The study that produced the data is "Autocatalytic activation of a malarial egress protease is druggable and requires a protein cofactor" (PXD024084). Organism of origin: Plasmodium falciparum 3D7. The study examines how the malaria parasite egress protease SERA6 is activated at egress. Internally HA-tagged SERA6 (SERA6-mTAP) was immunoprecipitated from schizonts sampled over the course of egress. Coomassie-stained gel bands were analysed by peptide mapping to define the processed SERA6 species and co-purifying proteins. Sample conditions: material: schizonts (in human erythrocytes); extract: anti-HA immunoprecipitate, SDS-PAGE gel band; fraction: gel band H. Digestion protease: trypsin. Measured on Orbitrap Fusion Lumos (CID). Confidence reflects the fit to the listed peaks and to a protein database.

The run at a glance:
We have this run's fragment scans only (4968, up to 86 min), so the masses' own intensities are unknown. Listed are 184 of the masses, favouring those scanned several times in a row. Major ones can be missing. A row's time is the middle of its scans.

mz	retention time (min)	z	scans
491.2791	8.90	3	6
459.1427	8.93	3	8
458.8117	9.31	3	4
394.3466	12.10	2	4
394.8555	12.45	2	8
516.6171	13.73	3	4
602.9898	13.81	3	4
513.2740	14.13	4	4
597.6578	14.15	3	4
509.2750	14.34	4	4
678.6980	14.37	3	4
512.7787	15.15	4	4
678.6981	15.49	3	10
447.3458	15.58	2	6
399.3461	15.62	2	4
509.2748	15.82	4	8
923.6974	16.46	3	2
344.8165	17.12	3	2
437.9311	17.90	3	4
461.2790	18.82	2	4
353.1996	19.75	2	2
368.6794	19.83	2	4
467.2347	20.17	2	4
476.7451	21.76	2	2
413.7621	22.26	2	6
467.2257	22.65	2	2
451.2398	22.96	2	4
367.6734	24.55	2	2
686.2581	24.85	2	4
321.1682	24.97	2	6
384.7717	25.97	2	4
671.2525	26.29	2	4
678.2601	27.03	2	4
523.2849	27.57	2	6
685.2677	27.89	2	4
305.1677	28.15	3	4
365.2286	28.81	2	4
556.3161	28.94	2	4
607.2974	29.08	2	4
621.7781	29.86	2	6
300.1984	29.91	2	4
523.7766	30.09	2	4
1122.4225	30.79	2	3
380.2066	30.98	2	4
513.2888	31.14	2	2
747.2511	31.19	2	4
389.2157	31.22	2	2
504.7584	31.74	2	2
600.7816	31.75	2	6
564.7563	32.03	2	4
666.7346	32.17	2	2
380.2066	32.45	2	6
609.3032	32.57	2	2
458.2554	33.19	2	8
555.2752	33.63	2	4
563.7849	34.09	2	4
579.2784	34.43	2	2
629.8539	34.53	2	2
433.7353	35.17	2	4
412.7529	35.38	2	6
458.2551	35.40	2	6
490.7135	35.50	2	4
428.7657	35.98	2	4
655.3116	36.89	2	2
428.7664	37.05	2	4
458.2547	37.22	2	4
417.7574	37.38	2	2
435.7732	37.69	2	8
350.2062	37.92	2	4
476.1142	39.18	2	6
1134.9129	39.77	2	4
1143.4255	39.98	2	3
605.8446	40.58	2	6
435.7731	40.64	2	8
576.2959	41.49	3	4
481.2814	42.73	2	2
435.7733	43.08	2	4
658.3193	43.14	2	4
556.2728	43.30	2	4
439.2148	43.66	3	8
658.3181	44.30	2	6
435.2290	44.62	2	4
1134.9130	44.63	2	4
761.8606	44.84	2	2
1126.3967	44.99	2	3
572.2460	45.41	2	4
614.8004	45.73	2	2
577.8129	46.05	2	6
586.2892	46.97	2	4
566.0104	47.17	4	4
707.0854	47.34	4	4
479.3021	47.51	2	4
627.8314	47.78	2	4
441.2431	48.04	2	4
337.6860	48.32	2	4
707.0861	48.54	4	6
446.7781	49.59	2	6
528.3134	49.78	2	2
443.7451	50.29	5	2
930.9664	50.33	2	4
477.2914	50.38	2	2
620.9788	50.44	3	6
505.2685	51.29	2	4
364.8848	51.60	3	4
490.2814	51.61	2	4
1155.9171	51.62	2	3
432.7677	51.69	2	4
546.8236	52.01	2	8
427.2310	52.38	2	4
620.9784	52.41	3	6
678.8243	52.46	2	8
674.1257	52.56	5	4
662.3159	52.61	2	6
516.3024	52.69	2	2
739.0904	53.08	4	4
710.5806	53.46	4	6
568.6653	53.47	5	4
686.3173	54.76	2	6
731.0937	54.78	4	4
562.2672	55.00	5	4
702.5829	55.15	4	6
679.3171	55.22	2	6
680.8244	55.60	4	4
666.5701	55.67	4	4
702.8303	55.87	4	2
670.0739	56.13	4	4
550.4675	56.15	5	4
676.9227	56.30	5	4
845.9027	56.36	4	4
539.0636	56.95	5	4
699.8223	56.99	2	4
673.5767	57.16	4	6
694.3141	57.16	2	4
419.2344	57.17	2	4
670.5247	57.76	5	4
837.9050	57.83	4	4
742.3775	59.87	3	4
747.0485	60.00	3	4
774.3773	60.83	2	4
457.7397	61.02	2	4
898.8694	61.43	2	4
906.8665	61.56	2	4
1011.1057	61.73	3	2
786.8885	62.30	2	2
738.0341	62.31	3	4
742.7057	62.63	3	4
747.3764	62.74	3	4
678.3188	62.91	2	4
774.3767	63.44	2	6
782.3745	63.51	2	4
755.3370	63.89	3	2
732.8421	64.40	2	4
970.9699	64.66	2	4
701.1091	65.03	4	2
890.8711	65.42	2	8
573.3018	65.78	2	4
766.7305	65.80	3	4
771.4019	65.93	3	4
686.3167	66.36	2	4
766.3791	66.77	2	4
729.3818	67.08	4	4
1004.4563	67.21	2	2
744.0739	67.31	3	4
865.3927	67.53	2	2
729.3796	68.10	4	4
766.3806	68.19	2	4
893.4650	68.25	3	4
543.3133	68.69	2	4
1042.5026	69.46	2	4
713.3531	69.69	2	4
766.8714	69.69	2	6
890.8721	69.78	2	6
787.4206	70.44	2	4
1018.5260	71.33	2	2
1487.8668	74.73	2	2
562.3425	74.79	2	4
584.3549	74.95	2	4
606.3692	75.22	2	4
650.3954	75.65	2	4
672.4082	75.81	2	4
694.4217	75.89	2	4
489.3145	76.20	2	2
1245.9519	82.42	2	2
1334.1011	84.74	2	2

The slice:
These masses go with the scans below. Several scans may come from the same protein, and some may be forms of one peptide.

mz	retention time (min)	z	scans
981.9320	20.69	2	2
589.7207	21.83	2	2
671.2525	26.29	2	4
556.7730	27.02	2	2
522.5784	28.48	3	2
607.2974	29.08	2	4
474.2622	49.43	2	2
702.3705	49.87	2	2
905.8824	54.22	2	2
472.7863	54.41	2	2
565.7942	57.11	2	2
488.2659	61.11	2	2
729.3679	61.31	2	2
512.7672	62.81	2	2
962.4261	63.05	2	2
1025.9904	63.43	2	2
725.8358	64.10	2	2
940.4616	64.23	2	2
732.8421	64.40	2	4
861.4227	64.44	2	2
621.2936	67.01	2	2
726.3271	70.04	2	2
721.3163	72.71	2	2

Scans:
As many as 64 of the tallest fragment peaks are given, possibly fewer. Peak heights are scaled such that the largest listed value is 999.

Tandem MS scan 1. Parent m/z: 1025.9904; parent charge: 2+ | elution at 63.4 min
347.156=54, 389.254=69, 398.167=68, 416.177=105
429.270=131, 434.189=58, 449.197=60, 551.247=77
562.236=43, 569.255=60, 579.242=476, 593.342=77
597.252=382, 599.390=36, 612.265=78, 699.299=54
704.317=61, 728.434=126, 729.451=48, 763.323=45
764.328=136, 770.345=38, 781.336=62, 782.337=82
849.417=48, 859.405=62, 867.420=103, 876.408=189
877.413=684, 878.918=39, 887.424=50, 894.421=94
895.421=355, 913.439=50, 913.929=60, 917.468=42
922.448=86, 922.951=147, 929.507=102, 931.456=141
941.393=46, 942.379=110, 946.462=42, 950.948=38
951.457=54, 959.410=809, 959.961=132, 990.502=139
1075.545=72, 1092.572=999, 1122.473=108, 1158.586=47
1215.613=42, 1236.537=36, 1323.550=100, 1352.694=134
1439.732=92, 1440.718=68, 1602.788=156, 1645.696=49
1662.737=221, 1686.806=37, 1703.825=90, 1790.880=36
Assignment: KFLPLESNYPYSYTSAGN
Probability: 0.99
Ions assigned: b3 (389.254), y5 (449.197), b5 (599.390), y6 (612.265), y7 (699.299), b6 (728.434), b15-NH3^2 (887.424), b16-H2O^2 (922.448), b16-NH3^2 (922.951), b8 (929.507), b16^2 (931.456), y9-H2O (941.393), y9-NH3 (942.379), b17-H2O^2 (950.948), b17-NH3^2 (951.457), y9 (959.410), b17^2 (959.961), b9-NH3 (1075.545), b9 (1092.572), y10 (1122.473), y11 (1236.537), y12 (1323.550), b11 (1352.694), b12 (1439.732), b13 (1602.788), y15-NH3 (1645.696), y15 (1662.737), b14-NH3 (1686.806), b14 (1703.825), b15 (1790.880)

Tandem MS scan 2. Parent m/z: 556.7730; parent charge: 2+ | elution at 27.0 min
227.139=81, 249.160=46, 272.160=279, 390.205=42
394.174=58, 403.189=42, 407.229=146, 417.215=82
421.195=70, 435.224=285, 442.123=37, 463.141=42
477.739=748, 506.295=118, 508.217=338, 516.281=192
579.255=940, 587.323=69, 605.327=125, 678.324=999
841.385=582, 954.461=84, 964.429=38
Assignment: SALYVANC[Carbamidomethyl]SK
Probability: 0.99
Ions assigned: b3 (272.160), y3 (394.174), a4 (407.229), b4-H2O (417.215), y7^2 (421.195), b4 (435.224), y8^2 (477.739), y4 (508.217), b5-H2O (516.281), y5 (579.255), b6-H2O (587.323), b6 (605.327), y6 (678.324), y7 (841.385), y8 (954.461)

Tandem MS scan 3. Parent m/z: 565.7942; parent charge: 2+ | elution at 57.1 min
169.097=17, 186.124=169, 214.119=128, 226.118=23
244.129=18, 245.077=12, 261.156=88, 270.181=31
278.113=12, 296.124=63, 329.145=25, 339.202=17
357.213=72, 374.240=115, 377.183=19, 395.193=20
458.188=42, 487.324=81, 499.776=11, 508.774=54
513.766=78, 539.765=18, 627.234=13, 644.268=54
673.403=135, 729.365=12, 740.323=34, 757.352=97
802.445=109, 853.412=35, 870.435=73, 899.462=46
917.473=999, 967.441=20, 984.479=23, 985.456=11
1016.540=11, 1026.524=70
Assignment: NVDEWILNK
Probability: 0.99
Ions assigned: a2 (186.124), b2 (214.119), y2-NH3 (244.129), internal DE (245.077), y2 (261.156), b3 (329.145), y3-NH3 (357.213), y3 (374.240), b4 (458.188), y4 (487.324), y8^2 (508.774), b5 (644.268), y5 (673.403), b6-NH3 (740.323), b6 (757.352), y6 (802.445), b7-NH3 (853.412), b7 (870.435), y7-H2O (899.462), y7 (917.473), b8 (984.479), y8 (1016.540)

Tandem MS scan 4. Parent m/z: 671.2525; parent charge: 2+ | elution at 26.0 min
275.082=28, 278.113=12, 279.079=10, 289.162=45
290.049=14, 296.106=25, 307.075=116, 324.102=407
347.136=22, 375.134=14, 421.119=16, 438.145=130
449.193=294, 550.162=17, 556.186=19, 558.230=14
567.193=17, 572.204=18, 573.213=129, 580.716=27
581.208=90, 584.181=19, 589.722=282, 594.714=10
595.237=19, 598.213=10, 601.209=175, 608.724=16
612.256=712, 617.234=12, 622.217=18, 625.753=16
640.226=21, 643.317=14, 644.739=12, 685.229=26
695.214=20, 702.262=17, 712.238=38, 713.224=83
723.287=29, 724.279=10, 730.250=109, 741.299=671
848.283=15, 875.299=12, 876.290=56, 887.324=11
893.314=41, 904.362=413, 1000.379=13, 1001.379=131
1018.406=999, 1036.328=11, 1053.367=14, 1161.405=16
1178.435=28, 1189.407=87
Assignment: YC[Carbamidomethyl]NYEYC[Carbamidomethyl]NR
Probability: 0.99
Ions assigned: internal C[Carbamidomethyl]N (275.082), internal NY (278.113), y2 (289.162), a2 (296.106), b2 (324.102), b3-NH3 (421.119), b3 (438.145), y3 (449.193), a4 (573.213), y8-H2O^2 (580.716), y8-NH3^2 (581.208), b4-NH3 (584.181), y8^2 (589.722), b4 (601.209), y4 (612.256), b5-H2O (712.238), b5-NH3 (713.224), y5-H2O (723.287), y5-NH3 (724.279), b5 (730.250), y5 (741.299), b6-H2O (875.299), b6-NH3 (876.290), b6 (893.314), y6 (904.362), y7-NH3 (1001.379), y7 (1018.406), b7-NH3 (1036.328), y8-NH3 (1161.405), y8 (1178.435)

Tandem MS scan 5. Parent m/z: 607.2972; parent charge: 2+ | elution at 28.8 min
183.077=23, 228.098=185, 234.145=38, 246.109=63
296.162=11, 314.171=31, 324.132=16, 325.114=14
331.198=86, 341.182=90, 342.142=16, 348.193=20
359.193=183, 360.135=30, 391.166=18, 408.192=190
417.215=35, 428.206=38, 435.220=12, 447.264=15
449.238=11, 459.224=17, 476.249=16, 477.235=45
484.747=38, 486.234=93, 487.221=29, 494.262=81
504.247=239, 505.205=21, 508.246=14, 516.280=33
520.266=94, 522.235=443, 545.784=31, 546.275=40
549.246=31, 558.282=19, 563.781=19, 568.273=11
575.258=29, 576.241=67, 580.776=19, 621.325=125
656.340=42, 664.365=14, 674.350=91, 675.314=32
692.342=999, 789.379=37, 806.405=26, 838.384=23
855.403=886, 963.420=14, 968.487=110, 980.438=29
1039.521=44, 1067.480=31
Assignment: SSALYVANC[Propionamide]SK
Probability: 0.90
Ions assigned: b3-H2O (228.098), y2 (234.145), b3 (246.109), a4 (331.198), b4-H2O (341.182), internal ALY (348.193), b4 (359.193), internal ANC[Propionamide] (360.135), y3-NH3 (391.166), y3 (408.192), y7^2 (428.206), internal ALYV (447.264), y8^2 (484.747), b5-H2O (504.247), y4-NH3 (505.205), y9^2 (520.266), y4 (522.235), y10^2 (563.781), y5-H2O (575.258), y5-NH3 (576.241), b6 (621.325), b7-H2O (674.350), y6-NH3 (675.314), y6 (692.342), b8-NH3 (789.379), b8 (806.405), y7-NH3 (838.384), y7 (855.403), b9-NH3 (963.420), y8 (968.487), y9 (1039.521), b10 (1067.480)

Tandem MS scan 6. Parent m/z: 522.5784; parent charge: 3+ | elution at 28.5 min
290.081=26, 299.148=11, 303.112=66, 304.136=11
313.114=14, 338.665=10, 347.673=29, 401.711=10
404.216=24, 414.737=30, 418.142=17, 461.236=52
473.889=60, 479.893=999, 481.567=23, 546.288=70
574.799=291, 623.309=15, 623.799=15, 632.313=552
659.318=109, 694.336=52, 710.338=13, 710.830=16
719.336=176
Assignment: GAC[Propionamide]DGGLNIPHGNNR
Probability: 0.75
Ions assigned: internal C[Propionamide]D (290.081), y5^2 (299.148), b3 (303.112), y6^2 (347.673), y7^2 (404.216), b4 (418.142), y8^2 (461.236), y13^3 (479.893), y10^2 (546.288), y11^2 (574.799), y12-H2O^2 (623.309), y12-NH3^2 (623.799), y12^2 (632.313), y6 (694.336), y13-H2O^2 (710.338), y13-NH3^2 (710.830), y13^2 (719.336)

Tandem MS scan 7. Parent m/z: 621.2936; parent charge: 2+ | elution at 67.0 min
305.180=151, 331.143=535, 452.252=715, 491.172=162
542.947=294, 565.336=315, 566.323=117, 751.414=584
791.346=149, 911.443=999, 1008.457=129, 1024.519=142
Assignment: C[Carbamidomethyl]GLC[Carbamidomethyl]WIFASK
Probability: 0.99
Ions assigned: y3 (305.180), b3 (331.143), y4 (452.252), b4 (491.172), y5 (565.336), y6 (751.414), y7 (911.443), b8 (1008.457), y8 (1024.519)

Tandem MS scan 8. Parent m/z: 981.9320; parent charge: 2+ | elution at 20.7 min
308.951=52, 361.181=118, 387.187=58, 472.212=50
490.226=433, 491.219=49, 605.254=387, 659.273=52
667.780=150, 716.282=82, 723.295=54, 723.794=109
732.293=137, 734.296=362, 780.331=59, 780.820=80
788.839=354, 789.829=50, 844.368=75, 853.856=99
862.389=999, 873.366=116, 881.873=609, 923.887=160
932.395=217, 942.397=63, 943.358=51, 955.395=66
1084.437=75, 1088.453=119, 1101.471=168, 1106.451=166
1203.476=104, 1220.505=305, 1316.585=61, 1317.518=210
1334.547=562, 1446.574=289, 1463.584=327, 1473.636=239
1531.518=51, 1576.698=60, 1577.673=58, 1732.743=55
Assignment: VTGEIENNEDKEDEEGR
Probability: 0.99
Ions assigned: y3 (361.181), b4 (387.187), y4-H2O (472.212), y4 (490.226), y5 (605.254), y11^2 (667.780), y6-H2O (716.282), y12-H2O^2 (723.295), y12^2 (732.293), y6 (734.296), y13-NH3^2 (780.331), y13^2 (788.839), y7 (862.389), y15-NH3^2 (873.366), y15^2 (881.873), y16-NH3^2 (923.887), y16^2 (932.395), b10-NH3 (1084.437), y9-H2O (1088.453), b10 (1101.471), y9 (1106.451), y10-NH3 (1203.476), y10 (1220.505), y11-NH3 (1317.518), y11 (1334.547), y12-NH3 (1446.574), y12 (1463.584), b13 (1473.636)

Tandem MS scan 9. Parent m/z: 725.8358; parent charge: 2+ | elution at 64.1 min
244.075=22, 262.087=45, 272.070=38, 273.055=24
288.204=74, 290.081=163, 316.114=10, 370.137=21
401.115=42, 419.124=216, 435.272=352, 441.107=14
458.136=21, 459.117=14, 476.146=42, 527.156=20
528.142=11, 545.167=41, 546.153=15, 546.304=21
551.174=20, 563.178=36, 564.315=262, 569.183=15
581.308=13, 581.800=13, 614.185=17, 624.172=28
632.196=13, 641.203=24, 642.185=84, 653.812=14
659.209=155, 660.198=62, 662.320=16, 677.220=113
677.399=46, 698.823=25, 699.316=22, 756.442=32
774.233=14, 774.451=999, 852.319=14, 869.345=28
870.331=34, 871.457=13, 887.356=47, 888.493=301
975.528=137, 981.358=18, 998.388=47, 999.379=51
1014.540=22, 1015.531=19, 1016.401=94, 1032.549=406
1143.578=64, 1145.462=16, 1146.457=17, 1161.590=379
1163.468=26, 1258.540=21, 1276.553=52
Assignment: C[Carbamidomethyl]EEGSNPLEFLR
Probability: 0.99
Ions assigned: a2 (262.087), b2-H2O (272.070), y2 (288.204), b2 (290.081), internal EEG (316.114), b3-H2O (401.115), b3 (419.124), y3 (435.272), b4-H2O (458.136), b4 (476.146), b5-H2O (545.167), y4-H2O (546.304), b5 (563.178), y4 (564.315), b6-H2O (659.209), b6-NH3 (660.198), b6 (677.220), y5 (677.399), y6-H2O (756.442), y6 (774.451), b8-H2O (869.345), b8-NH3 (870.331), b8 (887.356), y7 (888.493), y8 (975.528), b9-H2O (998.388), b9-NH3 (999.379), y9-H2O (1014.540), y9-NH3 (1015.531), b9 (1016.401), y9 (1032.549), y10-H2O (1143.578), b10-H2O (1145.462), b10-H2O isotope (1146.457), y10 (1161.590), b10 (1163.468), b11-H2O (1258.540), b11 (1276.553)

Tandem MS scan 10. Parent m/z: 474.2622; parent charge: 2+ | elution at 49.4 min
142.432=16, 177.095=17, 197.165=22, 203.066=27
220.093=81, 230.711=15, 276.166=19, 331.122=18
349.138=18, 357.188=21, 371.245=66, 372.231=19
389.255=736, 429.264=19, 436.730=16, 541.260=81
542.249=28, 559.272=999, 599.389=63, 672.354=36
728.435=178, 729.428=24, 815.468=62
Compared with scan 1, the neutral mass is about 1103.46 Da lighter. Shared peaks include scan 1's b3, b5 and b6. Shifted by that mass: that scan's y12 to 220.093 (y2 here), y15 to 559.272 (y5 here).
Assignment: KFLPLESN
Probability: 0.99
Ions assigned: y2-NH3 (203.066), y2 (220.093), b2 (276.166), y3-H2O (331.122), y3 (349.138), b3-H2O (371.245), b3-NH3 (372.231), b3 (389.255), y5-H2O (541.260), y5-NH3 (542.249), y5 (559.272), b5 (599.389), y6 (672.354), b6 (728.435), b7 (815.468)

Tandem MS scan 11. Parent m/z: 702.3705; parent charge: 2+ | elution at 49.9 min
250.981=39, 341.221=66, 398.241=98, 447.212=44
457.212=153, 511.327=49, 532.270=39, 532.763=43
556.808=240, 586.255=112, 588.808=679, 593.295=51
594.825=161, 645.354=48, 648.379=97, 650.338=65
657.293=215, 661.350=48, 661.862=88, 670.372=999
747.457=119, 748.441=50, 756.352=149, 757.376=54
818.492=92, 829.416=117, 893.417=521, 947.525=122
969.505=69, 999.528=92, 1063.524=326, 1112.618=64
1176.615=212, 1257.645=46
Assignment: NILGIHVAEYM[Oxidation]K
Probability: 0.99
Ions assigned: b3 (341.221), b4 (398.241), y7^2 (447.212), y3 (457.212), b5 (511.327), y9^2 (532.270), y10-CH4SO^2 (556.808), y4 (586.255), y10^2 (588.808), y5-CH4SO (593.295), y11^2 (645.354), b6 (648.379), y5 (657.293), prec-CH4SO^2 (670.372), b7 (747.457), y6 (756.352), b8 (818.492), y7 (893.417), b9 (947.525), y9-CH4SO (999.528), y9 (1063.524), y10-CH4SO (1112.618), y10 (1176.615), b11 (1257.645)

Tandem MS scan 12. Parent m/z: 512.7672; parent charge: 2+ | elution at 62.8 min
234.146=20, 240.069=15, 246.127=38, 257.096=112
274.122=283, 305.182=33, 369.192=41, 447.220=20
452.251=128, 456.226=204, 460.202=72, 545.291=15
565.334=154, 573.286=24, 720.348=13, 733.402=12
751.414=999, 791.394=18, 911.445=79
Relative to scan 7, this peptide measures about 217.05 Da lighter. Shared peaks include that scan's y3, y4, y5, y6 and y7. Moved by the same mass: scan 7's b4 to 274.122 (b2 here), b8 to 791.394 (b6 here).
Assignment: LC[Carbamidomethyl]WIFASK
Probability: 0.99
Ions assigned: y2 (234.146), a2 (246.127), b2 (274.122), y3 (305.182), y7-H2O^2 (447.220), y4 (452.251), y7^2 (456.226), b3 (460.202), a4 (545.291), y5 (565.334), b4 (573.286), b5 (720.348), y6-H2O (733.402), y6 (751.414), b6 (791.394), y7 (911.445)

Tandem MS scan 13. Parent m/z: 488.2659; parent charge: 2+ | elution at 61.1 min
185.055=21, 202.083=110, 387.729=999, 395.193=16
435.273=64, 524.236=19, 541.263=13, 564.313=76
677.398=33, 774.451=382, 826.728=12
Against scan 9, the neutral mass is about 475.14 Da lighter. Shared peaks include scan 9's y3, y4, y5 and y6. Shifted by that mass: that scan's b6 to 202.083 (b2 here), b9 to 541.263 (b5 here).
Assignment: SNPLEFLR
Probability: 0.99
Ions assigned: b2-NH3 (185.055), b2 (202.083), y6^2 (387.729), b4-NH3 (395.193), y3 (435.273), b5-NH3 (524.236), b5 (541.263), y4 (564.313), y5 (677.398), y6 (774.451)

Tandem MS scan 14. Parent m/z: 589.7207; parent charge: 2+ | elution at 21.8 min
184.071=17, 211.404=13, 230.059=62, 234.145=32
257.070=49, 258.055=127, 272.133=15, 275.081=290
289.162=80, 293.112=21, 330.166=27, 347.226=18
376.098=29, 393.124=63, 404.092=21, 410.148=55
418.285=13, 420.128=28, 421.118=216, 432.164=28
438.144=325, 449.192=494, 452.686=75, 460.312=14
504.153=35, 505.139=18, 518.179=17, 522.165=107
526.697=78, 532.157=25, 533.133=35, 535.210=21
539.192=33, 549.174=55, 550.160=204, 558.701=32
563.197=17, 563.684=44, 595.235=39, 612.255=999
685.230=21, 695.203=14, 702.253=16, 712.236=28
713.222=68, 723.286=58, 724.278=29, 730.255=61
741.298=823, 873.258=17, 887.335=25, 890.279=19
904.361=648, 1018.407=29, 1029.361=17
Relative to scan 4, the neutral mass is about 163.06 Da lighter. Recurring here: scan 4's y2, y3, y4, y5, y6 and y7. Moved by the same mass: that scan's b3 to 275.081 (b2 here), b4 to 438.144 (b3 here), b6 to 730.255 (b5 here).
Assignment: C[Carbamidomethyl]NYEYC[Carbamidomethyl]NR
Probability: 0.99
Ions assigned: b2-H2O (257.070), b2-NH3 (258.055), y2-NH3 (272.133), b2 (275.081), y2 (289.162), internal YE (293.112), a3 (410.148), b3-NH3 (421.118), y3-NH3 (432.164), b3 (438.144), y3 (449.192), y6^2 (452.686), b4-H2O (549.174), b4-NH3 (550.160), y4-NH3 (595.235), y4 (612.255), a5 (702.253), b5-H2O (712.236), b5-NH3 (713.222), y5-H2O (723.286), y5-NH3 (724.278), b5 (730.255), y5 (741.298), b6-NH3 (873.258), y6-NH3 (887.335), b6 (890.279), y6 (904.361), y7 (1018.407)

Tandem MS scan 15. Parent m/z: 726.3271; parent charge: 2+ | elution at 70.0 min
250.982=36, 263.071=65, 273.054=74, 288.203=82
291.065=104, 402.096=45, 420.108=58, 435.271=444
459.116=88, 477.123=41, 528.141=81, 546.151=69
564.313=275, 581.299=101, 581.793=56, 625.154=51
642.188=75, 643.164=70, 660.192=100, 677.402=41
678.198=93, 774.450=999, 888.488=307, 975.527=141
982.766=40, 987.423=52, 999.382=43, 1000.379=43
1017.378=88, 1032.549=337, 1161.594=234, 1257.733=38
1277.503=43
Assignment: no reliable match

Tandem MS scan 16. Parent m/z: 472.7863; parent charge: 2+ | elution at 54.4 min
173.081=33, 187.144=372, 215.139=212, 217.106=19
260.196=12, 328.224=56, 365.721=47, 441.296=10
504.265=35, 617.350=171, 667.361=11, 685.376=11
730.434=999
Assignment: TIIIDEIK
Probability: 0.98
Ions assigned: a2 (187.144), b2 (215.139), y2 (260.196), b3 (328.224), y6^2 (365.721), y4 (504.265), y5 (617.350), b6-H2O (667.361), b6 (685.376), y6 (730.434)

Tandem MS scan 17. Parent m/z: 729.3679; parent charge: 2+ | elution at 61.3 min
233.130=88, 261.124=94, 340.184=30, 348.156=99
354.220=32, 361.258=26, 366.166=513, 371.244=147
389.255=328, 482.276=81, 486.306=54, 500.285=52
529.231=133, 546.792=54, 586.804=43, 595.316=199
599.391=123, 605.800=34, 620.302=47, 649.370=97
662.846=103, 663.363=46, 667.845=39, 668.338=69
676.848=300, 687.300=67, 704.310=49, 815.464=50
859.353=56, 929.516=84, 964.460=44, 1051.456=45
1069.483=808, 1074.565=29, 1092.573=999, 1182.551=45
Compared with scan 10, this peptide measures about 510.21 Da heavier. The peaks in common include scan 10's b3, b5 and b7. Shifted by that mass: that scan's y3 to 859.353 (y7 here), y5 to 1069.483 (y9 here).
Assignment: KFLPLESNYPYS
Probability: 0.99
Ions assigned: internal YP-CO (233.130), internal YP (261.124), internal PLE (340.184), y3-H2O (348.156), a3 (361.258), y3 (366.166), b3-H2O (371.244), b3 (389.255), b4 (486.306), y4 (529.231), b9^2 (546.792), b10-NH3^2 (586.804), b10^2 (595.316), b5 (599.391), b11-H2O^2 (667.845), b11-NH3^2 (668.338), b11^2 (676.848), b7 (815.464), y7 (859.353), b8 (929.516), y9 (1069.483), b9-H2O (1074.565), b9 (1092.573)

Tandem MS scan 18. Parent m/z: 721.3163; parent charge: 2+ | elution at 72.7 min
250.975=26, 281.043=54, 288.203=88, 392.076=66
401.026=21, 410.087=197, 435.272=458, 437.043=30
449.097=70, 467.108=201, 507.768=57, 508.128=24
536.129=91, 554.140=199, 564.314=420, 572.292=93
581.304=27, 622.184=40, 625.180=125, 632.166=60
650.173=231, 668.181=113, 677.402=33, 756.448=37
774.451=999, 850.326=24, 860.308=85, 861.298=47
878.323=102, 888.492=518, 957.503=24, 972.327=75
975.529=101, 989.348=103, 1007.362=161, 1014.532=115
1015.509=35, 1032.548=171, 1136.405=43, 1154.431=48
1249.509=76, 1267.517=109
Compared with scan 9, this peptide measures about 9.04 Da lighter. Shared peaks include scan 9's y2, y3, y4, y5, y6, y7, y8 and y9. Shifted by that mass: that scan's b2 to 281.043, b3 to 410.087, b4 to 467.108, b5 to 554.140, b6 to 668.181.
Assignment: C[Trioxidation]EEGSNPLEFLR
Probability: 0.85
Ions assigned: b2 (281.043), y2 (288.203), b3-H2O (392.076), b3 (410.087), y3 (435.272), b4-H2O (449.097), b4 (467.108), y9-H2O^2 (507.768), b5-H2O (536.129), b5 (554.140), y4 (564.314), y10-H2O^2 (572.292), y10^2 (581.304), b6-H2O (650.173), b6 (668.181), y5 (677.402), y6-H2O (756.448), y6 (774.451), a8 (850.326), b8-H2O (860.308), b8-NH3 (861.298), b8 (878.323), y7 (888.492), y8 (975.529), b9-H2O (989.348), b9 (1007.362), y9-H2O (1014.532), y9 (1032.548), b10 (1154.431), b11-H2O (1249.509), b11 (1267.517)

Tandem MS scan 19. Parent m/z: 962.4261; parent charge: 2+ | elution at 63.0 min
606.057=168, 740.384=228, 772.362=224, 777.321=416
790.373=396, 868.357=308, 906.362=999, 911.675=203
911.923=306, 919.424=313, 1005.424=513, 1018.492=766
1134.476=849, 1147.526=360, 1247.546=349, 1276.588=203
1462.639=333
Assignment: TSC[Carbamidomethyl]ISQIEVEEQGNC[Carbamidomethyl]GL
Probability: 0.90
Ions assigned: b7-H2O (772.362), y7 (777.321), b7 (790.373), y8 (906.362), b8 (919.424), y9 (1005.424), b9 (1018.492), y10 (1134.476), b10 (1147.526), y11 (1247.546), b11 (1276.588), y13 (1462.639)

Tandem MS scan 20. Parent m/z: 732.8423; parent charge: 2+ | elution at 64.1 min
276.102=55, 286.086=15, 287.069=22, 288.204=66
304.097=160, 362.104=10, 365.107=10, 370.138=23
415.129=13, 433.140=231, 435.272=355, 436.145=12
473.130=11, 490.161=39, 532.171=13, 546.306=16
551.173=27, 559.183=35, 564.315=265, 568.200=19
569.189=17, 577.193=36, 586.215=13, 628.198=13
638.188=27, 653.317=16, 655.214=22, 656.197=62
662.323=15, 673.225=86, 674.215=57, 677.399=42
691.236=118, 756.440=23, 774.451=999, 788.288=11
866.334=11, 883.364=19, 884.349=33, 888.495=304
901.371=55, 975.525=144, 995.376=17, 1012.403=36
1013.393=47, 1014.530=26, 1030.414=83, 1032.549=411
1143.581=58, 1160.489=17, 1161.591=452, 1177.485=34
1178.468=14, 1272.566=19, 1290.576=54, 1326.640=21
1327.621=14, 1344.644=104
Compared with scan 9, the neutral mass is about 14.01 Da heavier. Shared peaks include scan 9's y3, y4, y5, y6, y7, y8, y9 and y10. Shifted by that mass: that scan's b2 to 304.097, b3 to 433.140, b4 to 490.161, b5 to 577.193, b6 to 691.236.
Assignment: C[Carbamidomethyl]E[Methyl]EGSNPLEFLR
Probability: 0.90
Ions assigned: a2 (276.102), b2-H2O (286.086), y2 (288.204), b2 (304.097), b3-H2O (415.129), b3 (433.140), y3 (435.272), b4 (490.161), y4-H2O (546.306), b5-H2O (559.183), y4 (564.315), b5 (577.193), b6-H2O (673.225), b6-NH3 (674.215), y5 (677.399), b6 (691.236), y6-H2O (756.440), y6 (774.451), b7 (788.288), b8-H2O (883.364), b8-NH3 (884.349), y7 (888.495), b8 (901.371), y8 (975.525), b9-H2O (1012.403), b9-NH3 (1013.393), y9-H2O (1014.530), b9 (1030.414), y9 (1032.549), y10-H2O (1143.581), y10 (1161.591), b10 (1177.485), b11-H2O (1272.566), b11 (1290.576)

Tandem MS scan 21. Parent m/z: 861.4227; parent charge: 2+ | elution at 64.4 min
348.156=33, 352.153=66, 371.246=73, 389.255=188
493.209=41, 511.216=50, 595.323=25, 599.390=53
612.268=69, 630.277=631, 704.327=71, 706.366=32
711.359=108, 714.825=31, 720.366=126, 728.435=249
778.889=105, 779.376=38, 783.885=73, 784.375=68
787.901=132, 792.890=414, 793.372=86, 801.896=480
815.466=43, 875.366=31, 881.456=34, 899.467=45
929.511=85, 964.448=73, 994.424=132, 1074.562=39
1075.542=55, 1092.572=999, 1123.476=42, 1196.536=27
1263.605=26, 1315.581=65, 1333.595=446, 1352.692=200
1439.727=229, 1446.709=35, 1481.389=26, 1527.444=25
Compared with scan 17, the neutral mass is about 264.11 Da heavier. Shared peaks include scan 17's b3, b5, b7, b8, b9 and b10^2. Shifted by that mass: that scan's y3 to 630.277 (y5 here), y9 to 1333.595 (y11 here).
Assignment: KFLPLESNYPYSYT
Probability: 0.99
Ions assigned: internal PYS (348.156), y3-H2O (352.153), b3-H2O (371.246), b3 (389.255), internal YPYS (511.216), b10^2 (595.323), b5 (599.390), y5-H2O (612.268), y5 (630.277), internal PLESNY (704.327), b12-H2O^2 (711.359), b12^2 (720.366), b6 (728.435), b13-H2O^2 (792.890), b13^2 (801.896), b7 (815.466), b8 (929.511), y8 (994.424), b9-H2O (1074.562), b9-NH3 (1075.542), b9 (1092.572), y11-H2O (1315.581), y11 (1333.595), b11 (1352.692), b12 (1439.727)

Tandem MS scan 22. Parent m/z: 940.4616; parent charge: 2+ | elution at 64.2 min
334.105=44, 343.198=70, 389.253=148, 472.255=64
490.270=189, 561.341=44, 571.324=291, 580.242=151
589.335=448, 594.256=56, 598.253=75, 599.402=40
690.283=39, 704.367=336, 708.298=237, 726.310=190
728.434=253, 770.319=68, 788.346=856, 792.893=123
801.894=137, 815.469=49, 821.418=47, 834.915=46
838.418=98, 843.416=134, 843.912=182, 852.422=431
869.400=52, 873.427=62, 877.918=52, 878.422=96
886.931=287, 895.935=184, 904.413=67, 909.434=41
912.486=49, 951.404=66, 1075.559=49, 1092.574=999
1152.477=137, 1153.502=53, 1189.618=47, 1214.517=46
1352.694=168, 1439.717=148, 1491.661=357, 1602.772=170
Against scan 21, this peptide measures about 158.08 Da heavier. Shared peaks include scan 21's b3, b5, b6, b7, b9, b11, b12 and b13^2. Shifted by that mass: that scan's y5 to 788.346 (y7 here), y8 to 1152.477 (y10 here), y11 to 1491.661 (y13 here).
Assignment: KFLPLESNYPYSYTSA
Probability: 0.99
Ions assigned: b3 (389.253), b5 (599.402), b6 (728.434), y7 (788.346), b13-H2O^2 (792.893), b13^2 (801.894), b7 (815.469), b14-H2O^2 (843.416), b14-NH3^2 (843.912), b14^2 (852.422), b15-H2O^2 (886.931), b15^2 (895.935), b8-NH3 (912.486), y8 (951.404), b9-NH3 (1075.559), b9 (1092.574), y10 (1152.477), b10 (1189.618), b11 (1352.694), b12 (1439.717), y13 (1491.661), b13 (1602.772)

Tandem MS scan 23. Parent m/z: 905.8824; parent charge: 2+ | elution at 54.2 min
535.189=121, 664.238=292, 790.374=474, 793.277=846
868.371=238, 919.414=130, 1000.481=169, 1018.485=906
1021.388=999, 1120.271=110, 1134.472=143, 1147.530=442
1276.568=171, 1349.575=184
Relative to scan 19, the neutral mass is about 113.09 Da lighter. Shared peaks include scan 19's b7, b8, b9, b10 and b11. Moved by the same mass: scan 19's y7 to 664.238 (y6 here), y8 to 793.277 (y7 here), y10 to 1021.388 (y9 here), y11 to 1134.472 (y10 here), y13 to 1349.575 (y12 here).
Assignment: TSC[Carbamidomethyl]ISQIEVEEQGNC[Carbamidomethyl]G
Probability: 0.90
Ions assigned: y5 (535.189), y6 (664.238), b7 (790.374), y7 (793.277), b8 (919.414), b9-H2O (1000.481), b9 (1018.485), y9 (1021.388), y10 (1134.472), b10 (1147.530), b11 (1276.568), y12 (1349.575)

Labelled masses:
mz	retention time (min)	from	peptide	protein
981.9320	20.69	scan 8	VTGEIENNEDKEDEEGR	60S ribosomal protein L5, putative (Q8ILL3)
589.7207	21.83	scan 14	C[Carbamidomethyl]NYEYC[Carbamidomethyl]NR	SERA6
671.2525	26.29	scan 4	YC[Carbamidomethyl]NYEYC[Carbamidomethyl]NR	SERA6
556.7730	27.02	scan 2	SALYVANC[Carbamidomethyl]SK	SERA6
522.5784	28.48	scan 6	GAC[Propionamide]DGGLNIPHGNNR (uncertain)	60S ribosomal protein L5, putative (Q8ILL3), if the peptide is right
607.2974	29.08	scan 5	SSALYVANC[Propionamide]SK	SERA6
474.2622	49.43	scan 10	KFLPLESN	SERA6
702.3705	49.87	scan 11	NILGIHVAEYM[Oxidation]K	60S ribosomal protein L5, putative (Q8ILL3)
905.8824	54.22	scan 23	TSC[Carbamidomethyl]ISQIEVEEQGNC[Carbamidomethyl]G	SERA6
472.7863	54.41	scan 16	TIIIDEIK	Merozoite surface protein MSA180 (Q8IJQ4)
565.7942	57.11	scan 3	NVDEWILNK	SERA6
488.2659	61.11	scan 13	SNPLEFLR	SERA6
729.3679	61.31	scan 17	KFLPLESNYPYS	SERA6
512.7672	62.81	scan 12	LC[Carbamidomethyl]WIFASK	SERA6
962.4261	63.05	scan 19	TSC[Carbamidomethyl]ISQIEVEEQGNC[Carbamidomethyl]GL	SERA6
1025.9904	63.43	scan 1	KFLPLESNYPYSYTSAGN	SERA6
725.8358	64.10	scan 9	C[Carbamidomethyl]EEGSNPLEFLR	SERA6
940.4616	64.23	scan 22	KFLPLESNYPYSYTSA	SERA6
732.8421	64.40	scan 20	C[Carbamidomethyl]E[Methyl]EGSNPLEFLR	SERA6
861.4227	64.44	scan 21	KFLPLESNYPYSYT	SERA6
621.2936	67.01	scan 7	C[Carbamidomethyl]GLC[Carbamidomethyl]WIFASK	SERA6
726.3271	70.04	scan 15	unlabelled	-
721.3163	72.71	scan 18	C[Trioxidation]EEGSNPLEFLR	SERA6

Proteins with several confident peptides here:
- Scans 1, 2, 3, 4, 5, 7, 9, 10, 12, 13, 14, 17, 18, 19, 20, 21, 22 and 23: 16 peptides of Serine-repeat antigen protein 6 (SERA6, Q9TY96). These scans cover residues 478-486, 614-622, 627-650, 667-677, 684-695 and 701-718 of its 1031 residues.
- Scans 8 and 11: 2 peptides of 60S ribosomal protein L5, putative (PF3D7_1424100, Q8ILL3). These scans cover residues 125-141 and 197-208 of its 294 residues. Scan 6 may belong here too.